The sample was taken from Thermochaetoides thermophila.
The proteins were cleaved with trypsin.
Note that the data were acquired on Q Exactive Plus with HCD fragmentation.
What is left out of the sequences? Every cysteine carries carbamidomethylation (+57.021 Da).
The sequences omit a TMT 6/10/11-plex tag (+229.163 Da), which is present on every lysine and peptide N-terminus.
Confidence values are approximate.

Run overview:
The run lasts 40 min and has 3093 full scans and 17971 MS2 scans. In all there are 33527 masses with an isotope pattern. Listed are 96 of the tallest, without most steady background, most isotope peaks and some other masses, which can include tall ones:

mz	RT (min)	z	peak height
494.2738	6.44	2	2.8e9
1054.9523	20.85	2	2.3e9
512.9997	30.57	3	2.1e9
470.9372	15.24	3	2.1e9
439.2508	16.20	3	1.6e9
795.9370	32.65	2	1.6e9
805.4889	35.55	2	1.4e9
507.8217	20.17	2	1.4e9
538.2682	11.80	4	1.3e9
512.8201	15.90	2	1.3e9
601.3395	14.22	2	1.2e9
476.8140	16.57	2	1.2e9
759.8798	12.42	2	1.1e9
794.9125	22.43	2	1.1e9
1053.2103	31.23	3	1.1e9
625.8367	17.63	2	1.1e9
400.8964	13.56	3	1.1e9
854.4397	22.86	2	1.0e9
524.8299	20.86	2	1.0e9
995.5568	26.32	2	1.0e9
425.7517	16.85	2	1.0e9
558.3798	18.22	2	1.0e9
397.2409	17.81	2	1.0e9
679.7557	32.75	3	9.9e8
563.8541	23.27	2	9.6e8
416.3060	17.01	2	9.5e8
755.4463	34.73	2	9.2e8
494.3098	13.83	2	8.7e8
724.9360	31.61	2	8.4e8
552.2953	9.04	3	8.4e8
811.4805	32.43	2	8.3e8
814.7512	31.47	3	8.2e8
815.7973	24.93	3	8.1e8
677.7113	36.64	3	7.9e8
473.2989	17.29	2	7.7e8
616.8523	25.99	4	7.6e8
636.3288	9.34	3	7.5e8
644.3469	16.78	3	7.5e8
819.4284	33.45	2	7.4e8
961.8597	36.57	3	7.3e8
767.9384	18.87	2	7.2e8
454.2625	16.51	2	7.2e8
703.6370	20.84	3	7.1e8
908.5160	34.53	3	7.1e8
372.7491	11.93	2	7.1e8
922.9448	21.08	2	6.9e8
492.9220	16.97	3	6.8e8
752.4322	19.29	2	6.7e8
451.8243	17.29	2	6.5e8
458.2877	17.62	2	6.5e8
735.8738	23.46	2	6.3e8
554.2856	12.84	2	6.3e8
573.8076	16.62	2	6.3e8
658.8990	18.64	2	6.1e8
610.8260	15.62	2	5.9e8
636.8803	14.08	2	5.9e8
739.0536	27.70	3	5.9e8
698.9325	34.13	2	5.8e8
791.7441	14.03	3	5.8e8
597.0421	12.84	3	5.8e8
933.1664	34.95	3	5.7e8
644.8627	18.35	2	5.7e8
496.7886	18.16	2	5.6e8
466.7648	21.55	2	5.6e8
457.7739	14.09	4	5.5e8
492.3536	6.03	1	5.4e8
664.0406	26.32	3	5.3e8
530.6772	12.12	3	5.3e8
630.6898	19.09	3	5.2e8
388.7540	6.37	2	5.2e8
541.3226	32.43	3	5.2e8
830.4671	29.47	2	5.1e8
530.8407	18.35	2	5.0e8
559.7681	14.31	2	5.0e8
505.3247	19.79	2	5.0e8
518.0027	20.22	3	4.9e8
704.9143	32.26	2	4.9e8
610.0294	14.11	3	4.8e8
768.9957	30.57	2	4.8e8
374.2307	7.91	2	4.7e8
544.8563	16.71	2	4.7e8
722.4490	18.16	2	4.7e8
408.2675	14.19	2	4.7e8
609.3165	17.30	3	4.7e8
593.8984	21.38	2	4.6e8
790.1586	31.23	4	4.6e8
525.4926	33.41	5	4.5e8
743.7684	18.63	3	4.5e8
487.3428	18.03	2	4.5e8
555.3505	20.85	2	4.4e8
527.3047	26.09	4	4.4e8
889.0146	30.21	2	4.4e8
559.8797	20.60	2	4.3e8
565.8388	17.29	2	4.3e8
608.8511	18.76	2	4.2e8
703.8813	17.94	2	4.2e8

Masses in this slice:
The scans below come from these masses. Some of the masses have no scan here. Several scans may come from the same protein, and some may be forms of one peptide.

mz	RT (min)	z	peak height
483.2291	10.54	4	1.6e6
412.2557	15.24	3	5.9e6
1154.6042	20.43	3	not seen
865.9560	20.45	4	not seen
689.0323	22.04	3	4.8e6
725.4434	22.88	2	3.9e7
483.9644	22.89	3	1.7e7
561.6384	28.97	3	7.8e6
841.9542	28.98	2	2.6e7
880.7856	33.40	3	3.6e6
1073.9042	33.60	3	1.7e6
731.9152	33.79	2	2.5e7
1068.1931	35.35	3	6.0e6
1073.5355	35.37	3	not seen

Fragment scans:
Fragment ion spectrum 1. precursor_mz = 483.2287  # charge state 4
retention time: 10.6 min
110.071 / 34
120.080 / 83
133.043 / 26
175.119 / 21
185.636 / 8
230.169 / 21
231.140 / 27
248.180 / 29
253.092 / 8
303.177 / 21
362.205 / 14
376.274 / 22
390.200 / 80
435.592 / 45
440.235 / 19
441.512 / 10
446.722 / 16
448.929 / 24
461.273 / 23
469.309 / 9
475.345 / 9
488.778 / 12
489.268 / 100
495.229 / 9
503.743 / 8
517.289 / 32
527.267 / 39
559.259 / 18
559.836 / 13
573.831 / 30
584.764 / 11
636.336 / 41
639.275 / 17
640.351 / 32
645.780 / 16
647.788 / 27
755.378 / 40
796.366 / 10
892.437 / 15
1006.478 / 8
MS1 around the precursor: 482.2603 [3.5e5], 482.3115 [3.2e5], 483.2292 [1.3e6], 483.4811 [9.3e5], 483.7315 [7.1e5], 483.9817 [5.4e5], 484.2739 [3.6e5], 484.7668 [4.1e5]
Best hit: CVFCQNHDISHQR
Reliability: 0.99
Runners-up: none
Protein: Radical SAM core domain-containing protein (CTHT_0030640, G0S444, Chaetomium thermophilum)
Annotation: 110.07 is H immonium | 120.08 is F immonium | 133.04 is C(cam) immonium | 175.12 is y(1) | 230.17 is cleaved tag | 253.09 is int. HD | 303.18 is y(2) | 362.21 is a(1) | 390.20 is b(1) | 440.24 is y(3) | 446.72 is y(7)++ | 461.27 is a(2) | 489.27 is b(2) | 495.23 is y(8)-NH3++ | 503.74 is y(8)++ | 527.27 is y(4) | 559.26 is y(9)-NH3++ | 636.34 is b(3) | 639.28 is y(10)-NH3++ | 640.35 is y(5) | 645.78 is b(8)++ | 647.79 is y(10)++ | 755.38 is y(6) | 796.37 is b(4) | 892.44 is y(7) | 1006.48 is y(8)

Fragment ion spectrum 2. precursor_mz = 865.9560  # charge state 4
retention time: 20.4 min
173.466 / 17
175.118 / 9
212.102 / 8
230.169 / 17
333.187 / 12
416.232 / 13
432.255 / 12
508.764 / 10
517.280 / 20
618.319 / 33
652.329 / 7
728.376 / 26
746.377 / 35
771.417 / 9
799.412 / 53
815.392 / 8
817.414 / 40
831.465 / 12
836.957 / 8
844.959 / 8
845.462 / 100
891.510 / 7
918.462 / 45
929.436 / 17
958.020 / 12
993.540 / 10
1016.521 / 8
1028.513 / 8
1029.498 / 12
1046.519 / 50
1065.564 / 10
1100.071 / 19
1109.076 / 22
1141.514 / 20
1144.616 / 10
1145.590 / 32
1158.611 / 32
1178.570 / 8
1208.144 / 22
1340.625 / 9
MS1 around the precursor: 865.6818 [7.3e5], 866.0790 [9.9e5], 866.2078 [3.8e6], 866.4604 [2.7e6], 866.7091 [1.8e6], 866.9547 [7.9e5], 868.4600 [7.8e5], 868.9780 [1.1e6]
Best hit: ADTPNAPTTSFKPGAAGSSVVQTAQGEVSAR
Reliability: 0.99
Runners-up: none
Protein: Putative chromatin structure-remodeling complex protein (CTHT_0030980, G0S475, Chaetomium thermophilum)
Annotation: 175.12 is y(1) | 212.10 is int. PN | 230.17 is cleaved tag | 333.19 is y(3) | 416.23 is b(2) | 432.26 is y(4) | 517.28 is b(3) | 618.32 is y(6) | 728.38 is b(5) | 746.38 is y(7) | 771.42 is a(6) | 799.41 is b(6) | 817.41 is y(8) | 845.46 is b(12)++ | 891.51 is int. PTTSFK | 918.46 is y(9) | 958.02 is b(15)++ | 993.54 is b(16)++ | 1028.51 is y(10)-H2O | 1029.50 is y(10)-NH3 | 1046.52 is y(10) | 1065.56 is b(18)++ | 1100.07 is b(19)-H2O++ | 1109.08 is b(19)++ | 1145.59 is y(11) | 1158.61 is b(20)++ | 1208.14 is b(21)++

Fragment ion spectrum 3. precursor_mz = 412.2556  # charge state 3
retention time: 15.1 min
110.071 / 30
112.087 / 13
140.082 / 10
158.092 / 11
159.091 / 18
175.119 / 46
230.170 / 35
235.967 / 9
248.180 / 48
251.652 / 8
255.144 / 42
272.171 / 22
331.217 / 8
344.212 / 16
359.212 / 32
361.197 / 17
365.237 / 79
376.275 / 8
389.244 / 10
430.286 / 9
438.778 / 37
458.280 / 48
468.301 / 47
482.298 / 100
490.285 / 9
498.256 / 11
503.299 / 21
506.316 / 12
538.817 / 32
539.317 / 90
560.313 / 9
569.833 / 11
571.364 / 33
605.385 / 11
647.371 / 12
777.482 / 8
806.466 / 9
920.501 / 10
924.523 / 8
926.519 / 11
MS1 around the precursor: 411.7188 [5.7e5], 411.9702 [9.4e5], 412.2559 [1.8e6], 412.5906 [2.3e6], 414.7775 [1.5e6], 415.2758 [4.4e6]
Best hit: IDISFRVR
Reliability: 0.90
Runners-up: none
Protein: Uncharacterized protein (CTHT_0002540, G0RZD1, Chaetomium thermophilum)
Annotation: 112.09 is R-NH3 immonium | 158.09 is y(1)-NH3 | 175.12 is y(1) | 230.17 is cleaved tag | 389.24 is y(6)++ | 430.29 is y(3) | 458.28 is b(2) | 571.36 is b(3)

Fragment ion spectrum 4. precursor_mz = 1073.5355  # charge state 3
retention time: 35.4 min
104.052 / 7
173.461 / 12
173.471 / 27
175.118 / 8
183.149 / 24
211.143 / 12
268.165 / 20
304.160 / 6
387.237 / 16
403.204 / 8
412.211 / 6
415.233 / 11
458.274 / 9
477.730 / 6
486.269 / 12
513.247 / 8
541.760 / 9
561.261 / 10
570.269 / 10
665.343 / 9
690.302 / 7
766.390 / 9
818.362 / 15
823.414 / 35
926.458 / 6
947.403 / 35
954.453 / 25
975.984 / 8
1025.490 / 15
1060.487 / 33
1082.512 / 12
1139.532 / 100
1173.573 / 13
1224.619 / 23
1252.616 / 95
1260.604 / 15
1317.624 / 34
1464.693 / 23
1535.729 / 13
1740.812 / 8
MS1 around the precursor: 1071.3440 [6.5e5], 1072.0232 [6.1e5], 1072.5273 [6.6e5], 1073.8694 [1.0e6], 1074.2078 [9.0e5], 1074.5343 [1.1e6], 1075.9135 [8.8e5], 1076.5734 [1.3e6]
Best hit: FSSNTGMAGGIP[+15.9949]IGFAFGSLIEQEQEER picked at isotope +1
Reliability: 0.90
Runners-up: none
Protein: Putative chromatin structure-remodeling complex protein (CTHT_0030980, G0S475, Chaetomium thermophilum)
Annotation: 104.05 is M immonium | 175.12 is y(1) | 304.16 is y(2) | 561.26 is y(4) | 665.34 is b(4) | 690.30 is y(5) | 766.39 is b(5) | 818.36 is y(6) | 823.41 is b(6) | 926.46 is a(7) | 947.40 is y(7) | 954.45 is b(7) | 1025.49 is b(8) | 1060.49 is y(8) | 1082.51 is b(9) | 1139.53 is b(10) | 1173.57 is y(9) | 1224.62 is a(11) | 1252.62 is b(11) | 1260.60 is y(10) | 1317.62 is y(11) | 1464.69 is y(12) | 1535.73 is y(13)

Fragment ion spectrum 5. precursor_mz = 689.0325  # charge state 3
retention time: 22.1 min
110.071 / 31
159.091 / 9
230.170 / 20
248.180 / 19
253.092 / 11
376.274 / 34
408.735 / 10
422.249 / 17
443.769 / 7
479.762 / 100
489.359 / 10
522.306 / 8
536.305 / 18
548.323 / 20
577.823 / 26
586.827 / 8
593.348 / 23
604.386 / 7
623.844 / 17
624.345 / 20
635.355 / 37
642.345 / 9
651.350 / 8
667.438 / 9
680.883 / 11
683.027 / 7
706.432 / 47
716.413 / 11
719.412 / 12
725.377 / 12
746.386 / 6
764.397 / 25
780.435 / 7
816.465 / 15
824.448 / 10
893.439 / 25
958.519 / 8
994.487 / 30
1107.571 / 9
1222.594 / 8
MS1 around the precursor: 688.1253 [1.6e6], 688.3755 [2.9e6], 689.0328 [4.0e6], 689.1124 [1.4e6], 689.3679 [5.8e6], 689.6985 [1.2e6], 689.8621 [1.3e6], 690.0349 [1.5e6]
Best hit: YVTIHDLTEESGDK
Reliability: 0.99
Runners-up: none
Protein: proteasome endopeptidase complex (CTHT_0054640, G0SBS7, Chaetomium thermophilum)
Annotation: 110.07 is H immonium | 230.17 is cleaved tag | 253.09 is int. HD | 376.27 is y(1) | 422.25 is b(5)++ | 479.76 is b(6)++ | 536.31 is b(7)++ | 548.32 is y(3) | 577.82 is b(8)-H2O++ | 586.83 is b(8)++ | 593.35 is b(3) | 635.36 is y(4) | 642.35 is b(9)-H2O++ | 651.35 is b(9)++ | 683.03 is precursor-H2O+++ | 706.43 is b(4) | 746.39 is y(5)-H2O | 764.40 is y(5) | 893.44 is y(6) | 958.52 is b(6) | 994.49 is y(7) | 1107.57 is y(8) | 1222.59 is y(9)

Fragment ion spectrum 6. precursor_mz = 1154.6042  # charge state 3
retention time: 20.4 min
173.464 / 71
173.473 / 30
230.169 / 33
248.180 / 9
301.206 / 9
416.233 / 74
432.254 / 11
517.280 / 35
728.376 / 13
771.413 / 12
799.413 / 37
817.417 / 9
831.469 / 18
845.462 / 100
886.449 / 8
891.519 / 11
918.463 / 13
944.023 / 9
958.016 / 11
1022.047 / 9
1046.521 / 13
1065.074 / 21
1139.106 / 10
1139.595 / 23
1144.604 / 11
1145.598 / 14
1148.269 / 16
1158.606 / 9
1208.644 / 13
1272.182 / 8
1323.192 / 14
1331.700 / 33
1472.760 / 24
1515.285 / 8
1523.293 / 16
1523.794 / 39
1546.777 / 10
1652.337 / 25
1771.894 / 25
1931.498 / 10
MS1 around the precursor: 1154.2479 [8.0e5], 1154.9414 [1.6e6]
Best hit: ADTPNAPTTSFKPGAAGSSVVQTAQGEVSAR picked at isotope +1
Reliability: 0.99
Runners-up: none
Protein: Putative chromatin structure-remodeling complex protein (CTHT_0030980, G0S475, Chaetomium thermophilum)
Annotation: 230.17 is cleaved tag | 301.21 is b(1) | 416.23 is b(2) | 432.25 is y(4) | 517.28 is b(3) | 728.38 is b(5) | 771.41 is a(6) | 799.41 is b(6) | 817.42 is y(8) | 845.46 is b(12)++ | 886.45 is y(19)++ | 918.46 is y(9) | 958.02 is b(15)++ | 1022.05 is b(17)++ | 1046.52 is y(10) | 1065.07 is y(20)++ | 1145.60 is y(11) | 1148.27 is precursor-H2O+++ | 1158.61 is b(20)++ | 1272.18 is b(22)++ | 1323.19 is y(25)-NH3++ | 1331.70 is y(13) | 1472.76 is y(28)++ | 1515.29 is b(27)++ | 1523.29 is y(29)++ | 1523.79 is y(29)++ isotope | 1546.78 is y(16) | 1771.89 is y(19)

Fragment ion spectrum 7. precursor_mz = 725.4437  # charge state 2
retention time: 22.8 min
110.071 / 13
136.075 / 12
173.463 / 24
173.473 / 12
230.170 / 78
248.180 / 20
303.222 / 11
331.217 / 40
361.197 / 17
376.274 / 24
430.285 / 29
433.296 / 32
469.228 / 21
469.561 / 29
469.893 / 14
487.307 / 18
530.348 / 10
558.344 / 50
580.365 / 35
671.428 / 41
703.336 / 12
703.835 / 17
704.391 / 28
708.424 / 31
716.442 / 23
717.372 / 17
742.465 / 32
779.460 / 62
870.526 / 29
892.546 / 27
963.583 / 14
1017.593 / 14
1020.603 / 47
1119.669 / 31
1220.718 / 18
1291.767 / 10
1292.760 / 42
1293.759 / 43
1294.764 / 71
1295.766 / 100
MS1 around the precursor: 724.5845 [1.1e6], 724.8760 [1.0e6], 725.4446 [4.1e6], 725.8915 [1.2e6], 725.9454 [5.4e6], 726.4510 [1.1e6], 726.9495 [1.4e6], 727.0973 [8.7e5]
Best hit: TVGAIAQFGK
Reliability: 0.99
Runners-up: none
Protein: L-asparaginase-like protein (CTHT_0041660, G0SAB3, Chaetomium thermophilum)
Annotation: 230.17 is cleaved tag | 303.22 is a(1) | 331.22 is b(1) | 376.27 is y(1) | 430.29 is b(2) | 433.30 is y(2) | 487.31 is b(3) | 530.35 is a(4) | 558.34 is b(4) | 580.37 is y(3) | 671.43 is b(5) | 708.42 is y(4) | 716.44 is precursor-H2O++ | 742.47 is b(6) | 779.46 is y(5) | 870.53 is b(7) | 892.55 is y(6) | 963.58 is y(7) | 1017.59 is b(8) | 1020.60 is y(8) | 1119.67 is y(9)

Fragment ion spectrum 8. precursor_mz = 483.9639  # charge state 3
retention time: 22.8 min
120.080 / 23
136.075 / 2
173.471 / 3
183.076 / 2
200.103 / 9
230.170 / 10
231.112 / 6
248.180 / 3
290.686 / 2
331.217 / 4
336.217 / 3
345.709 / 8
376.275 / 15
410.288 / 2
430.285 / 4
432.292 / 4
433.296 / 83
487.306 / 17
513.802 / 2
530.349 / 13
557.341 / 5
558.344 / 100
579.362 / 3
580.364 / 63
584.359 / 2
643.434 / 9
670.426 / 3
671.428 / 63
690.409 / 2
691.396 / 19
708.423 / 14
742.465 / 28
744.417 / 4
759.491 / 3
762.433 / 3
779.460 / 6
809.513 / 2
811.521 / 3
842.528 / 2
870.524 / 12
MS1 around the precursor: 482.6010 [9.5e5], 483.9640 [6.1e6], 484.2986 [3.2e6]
The same neutral mass as scan 7, in a different charge state and at about the same time. Shared peaks include that scan's b(5), b(6), b(7), y(1), y(2), y(3), y(4) and y(5).
Best hit: TVGAIAQFGK
Reliability: 0.99
Runners-up: none
Protein: L-asparaginase-like protein (CTHT_0041660, G0SAB3, Chaetomium thermophilum)
Annotation: 120.08 is F immonium | 200.10 is int. AQ | 230.17 is cleaved tag | 290.69 is y(3)++ | 331.22 is b(1) | 376.28 is y(1) | 430.29 is b(2) | 433.30 is y(2) | 487.31 is b(3) | 530.35 is a(4) | 558.34 is b(4) | 580.36 is y(3) | 643.43 is a(5) | 671.43 is b(5) | 690.41 is y(4)-H2O | 691.40 is y(4)-NH3 | 708.42 is y(4) | 742.47 is b(6) | 762.43 is y(5)-NH3 | 779.46 is y(5) | 842.53 is a(7) | 870.52 is b(7)

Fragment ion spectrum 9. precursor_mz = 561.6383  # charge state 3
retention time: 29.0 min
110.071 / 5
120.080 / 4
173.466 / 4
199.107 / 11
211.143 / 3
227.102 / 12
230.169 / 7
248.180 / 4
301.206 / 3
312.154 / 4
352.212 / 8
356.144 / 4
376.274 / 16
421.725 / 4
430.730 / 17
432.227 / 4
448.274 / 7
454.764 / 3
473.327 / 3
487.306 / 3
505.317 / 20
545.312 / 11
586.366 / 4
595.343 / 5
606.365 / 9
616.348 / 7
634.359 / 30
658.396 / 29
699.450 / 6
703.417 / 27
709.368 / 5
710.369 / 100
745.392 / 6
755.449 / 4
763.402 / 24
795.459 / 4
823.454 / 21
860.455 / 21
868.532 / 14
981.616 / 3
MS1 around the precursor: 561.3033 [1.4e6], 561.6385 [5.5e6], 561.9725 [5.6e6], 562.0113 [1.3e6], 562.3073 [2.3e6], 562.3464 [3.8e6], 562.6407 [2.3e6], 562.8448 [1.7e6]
Best hit: AFFDIPEEEK
Reliability: 0.99
Runners-up: none
Protein: Fe2OG dioxygenase domain-containing protein (CTHT_0058300, G0SCS9, Chaetomium thermophilum)
Annotation: 120.08 is F immonium | 199.11 is int. PE-CO | 211.14 is int. IP | 227.10 is int. PE | 230.17 is cleaved tag | 301.21 is b(1) | 356.14 is int. PEE | 376.27 is y(1) | 421.73 is y(5)-H2O++ | 430.73 is y(5)++ | 448.27 is b(2) | 487.31 is y(2)-H2O | 505.32 is y(2) | 595.34 is b(3) | 616.35 is y(3)-H2O | 634.36 is y(3) | 710.37 is b(4) | 745.39 is y(4)-H2O | 763.40 is y(4) | 795.46 is a(5) | 823.45 is b(5) | 860.46 is y(5)

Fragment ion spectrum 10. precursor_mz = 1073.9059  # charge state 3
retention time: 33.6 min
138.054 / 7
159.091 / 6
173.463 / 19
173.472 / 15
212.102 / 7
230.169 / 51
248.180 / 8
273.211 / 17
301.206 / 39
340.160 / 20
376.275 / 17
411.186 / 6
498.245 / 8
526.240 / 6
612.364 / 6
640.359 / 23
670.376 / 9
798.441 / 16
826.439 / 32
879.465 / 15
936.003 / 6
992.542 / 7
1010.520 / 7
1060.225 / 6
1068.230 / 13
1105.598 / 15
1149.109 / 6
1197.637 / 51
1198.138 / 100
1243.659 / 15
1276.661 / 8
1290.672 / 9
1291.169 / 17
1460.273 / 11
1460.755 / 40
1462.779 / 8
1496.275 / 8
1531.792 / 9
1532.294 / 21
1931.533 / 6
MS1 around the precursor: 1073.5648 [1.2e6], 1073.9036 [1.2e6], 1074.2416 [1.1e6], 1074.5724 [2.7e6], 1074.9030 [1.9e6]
Best hit: APNQWPSPELLPNFRPVFTEYMK
Reliability: 0.99
Runners-up: none
Protein: Fe2OG dioxygenase domain-containing protein (CTHT_0058300, G0SCS9, Chaetomium thermophilum)
Annotation: 159.09 is W immonium | 212.10 is int. PN | 230.17 is cleaved tag | 273.21 is a(1) | 301.21 is b(1) | 340.16 is int. PNQ | 376.28 is y(1) | 411.19 is int. PSPE | 526.24 is int. PNQW | 612.36 is a(4) | 640.36 is b(4) | 670.38 is y(3) | 798.44 is a(5) | 826.44 is b(5) | 879.47 is y(12)++ | 936.00 is y(13)++ | 992.54 is y(14)++ | 1010.52 is b(7) | 1068.23 is precursor-NH3+++ | 1105.60 is y(16)++ | 1149.11 is y(17)++ | 1197.64 is y(18)++ | 1198.14 is y(18)++ isotope | 1243.66 is y(8) | 1290.67 is y(19)++ | 1291.17 is y(19)++ isotope | 1462.78 is b(11)

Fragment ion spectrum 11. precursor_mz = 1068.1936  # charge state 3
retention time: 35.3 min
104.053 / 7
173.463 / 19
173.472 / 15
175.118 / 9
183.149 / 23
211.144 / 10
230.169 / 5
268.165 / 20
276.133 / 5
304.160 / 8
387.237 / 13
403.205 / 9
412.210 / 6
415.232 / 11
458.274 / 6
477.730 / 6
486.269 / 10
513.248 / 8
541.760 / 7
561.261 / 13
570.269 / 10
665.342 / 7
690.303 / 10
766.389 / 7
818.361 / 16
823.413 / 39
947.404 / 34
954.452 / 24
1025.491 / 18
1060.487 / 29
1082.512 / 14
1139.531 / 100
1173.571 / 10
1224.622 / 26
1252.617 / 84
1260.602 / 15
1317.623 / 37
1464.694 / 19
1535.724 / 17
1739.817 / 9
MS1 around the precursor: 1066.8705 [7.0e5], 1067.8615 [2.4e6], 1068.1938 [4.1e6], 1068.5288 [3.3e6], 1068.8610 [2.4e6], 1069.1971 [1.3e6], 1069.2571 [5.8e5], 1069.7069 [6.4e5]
Best hit: FSSNTGMAGGIPIGFAFGSLIEQEQEER picked at isotope +1
Reliability: 0.99
Runners-up: none
Protein: Putative chromatin structure-remodeling complex protein (CTHT_0030980, G0S475, Chaetomium thermophilum)
Annotation: 104.05 is M immonium | 175.12 is y(1) | 183.15 is int. IP-CO | 211.14 is int. IP | 230.17 is cleaved tag | 268.17 is int. GIP | 276.13 is int. GFA | 304.16 is y(2) | 415.23 is int. PIGF | 486.27 is int. PIGFA | 561.26 is y(4) | 665.34 is b(4) | 690.30 is y(5) | 766.39 is b(5) | 818.36 is y(6) | 823.41 is b(6) | 947.40 is y(7) | 954.45 is b(7) | 1025.49 is b(8) | 1060.49 is y(8) | 1082.51 is b(9) | 1139.53 is b(10) | 1173.57 is y(9) | 1224.62 is a(11) | 1252.62 is b(11) | 1260.60 is y(10) | 1317.62 is y(11) | 1464.69 is y(12) | 1535.72 is y(13) | 1739.82 is y(15)

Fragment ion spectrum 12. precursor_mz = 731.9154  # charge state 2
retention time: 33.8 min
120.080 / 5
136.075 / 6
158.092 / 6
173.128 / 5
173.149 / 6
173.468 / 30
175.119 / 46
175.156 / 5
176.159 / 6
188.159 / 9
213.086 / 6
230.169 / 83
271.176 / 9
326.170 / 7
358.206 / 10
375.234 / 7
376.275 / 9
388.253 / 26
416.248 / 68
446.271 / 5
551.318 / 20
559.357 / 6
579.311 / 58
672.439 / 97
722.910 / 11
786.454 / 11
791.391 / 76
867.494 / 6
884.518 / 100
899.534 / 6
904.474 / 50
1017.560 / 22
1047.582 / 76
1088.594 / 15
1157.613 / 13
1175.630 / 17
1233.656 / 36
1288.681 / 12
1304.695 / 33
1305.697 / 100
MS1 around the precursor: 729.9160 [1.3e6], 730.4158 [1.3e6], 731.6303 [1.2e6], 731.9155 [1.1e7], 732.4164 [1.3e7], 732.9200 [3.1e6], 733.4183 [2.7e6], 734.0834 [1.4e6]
Best hit: WYPDILASIR
Reliability: 0.99
Runners-up: none
Protein: Fe2OG dioxygenase domain-containing protein (CTHT_0058300, G0SCS9, Chaetomium thermophilum)
Annotation: 136.08 is Y immonium | 158.09 is y(1)-NH3 | 175.12 is y(1) | 213.09 is int. PD | 230.17 is cleaved tag | 271.18 is y(2)-NH3 | 326.17 is int. PDI | 358.21 is y(3)-NH3 | 375.23 is y(3) | 388.25 is a(1) | 416.25 is b(1) | 446.27 is y(4) | 551.32 is a(2) | 559.36 is y(5) | 579.31 is b(2) | 672.44 is y(6) | 722.91 is precursor-H2O++ | 791.39 is b(4) | 867.49 is y(8)-NH3 | 884.52 is y(8) | 904.47 is b(5) | 1017.56 is b(6) | 1047.58 is y(9) | 1088.59 is b(7) | 1157.61 is b(8)-H2O | 1175.63 is b(8)

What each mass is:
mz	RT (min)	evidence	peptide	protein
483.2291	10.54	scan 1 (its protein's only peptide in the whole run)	CVFCQNHDISHQR	Radical SAM core domain-containing protein (G0S444) (rests on one peptide)
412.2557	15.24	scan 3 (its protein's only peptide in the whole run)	IDISFRVR	Uncharacterized protein (G0RZD1) (rests on one peptide)
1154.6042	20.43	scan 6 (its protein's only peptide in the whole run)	ADTPNAPTTSFKPGAAGSSVVQTAQGEVSAR picked at isotope +1	Putative chromatin structure-remodeling complex protein (G0S475) (rests on one peptide)
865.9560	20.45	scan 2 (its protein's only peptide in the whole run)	ADTPNAPTTSFKPGAAGSSVVQTAQGEVSAR	Putative chromatin structure-remodeling complex protein (G0S475) (rests on one peptide)
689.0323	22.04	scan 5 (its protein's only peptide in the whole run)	YVTIHDLTEESGDK	proteasome endopeptidase complex (G0SBS7) (rests on one peptide)
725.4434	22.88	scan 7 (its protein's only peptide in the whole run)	TVGAIAQFGK	L-asparaginase-like protein (G0SAB3) (rests on one peptide)
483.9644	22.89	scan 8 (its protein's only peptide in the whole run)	TVGAIAQFGK	L-asparaginase-like protein (G0SAB3) (rests on one peptide)
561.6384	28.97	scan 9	AFFDIPEEEK	Fe2OG dioxygenase domain-containing protein (G0SCS9)
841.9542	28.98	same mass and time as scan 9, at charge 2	AFFDIPEEEK	Fe2OG dioxygenase domain-containing protein (G0SCS9)
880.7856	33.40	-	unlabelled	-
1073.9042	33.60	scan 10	APNQWPSPELLPNFRPVFTEYMK	Fe2OG dioxygenase domain-containing protein (G0SCS9)
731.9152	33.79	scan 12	WYPDILASIR	Fe2OG dioxygenase domain-containing protein (G0SCS9)
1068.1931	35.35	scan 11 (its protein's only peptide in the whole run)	FSSNTGMAGGIPIGFAFGSLIEQEQEER picked at isotope +1	Putative chromatin structure-remodeling complex protein (G0S475) (rests on one peptide)
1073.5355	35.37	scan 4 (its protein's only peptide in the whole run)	FSSNTGMAGGIP[+15.9949]IGFAFGSLIEQEQEER picked at isotope +1	Putative chromatin structure-remodeling complex protein (G0S475) (rests on one peptide)

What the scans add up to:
- Scans 2, 4, 6 and 11: 2 peptides of Putative chromatin structure-remodeling complex protein (CTHT_0030980, G0S475, Chaetomium thermophilum). These scans cover residues 265-295 and 463-490 of its 599 residues.
- Scans 9, 10 and 12: 3 peptides of Fe2OG dioxygenase domain-containing protein (CTHT_0058300, G0SCS9, Chaetomium thermophilum). These scans cover residues 58-67, 120-142 and 353-362 of its 390 residues.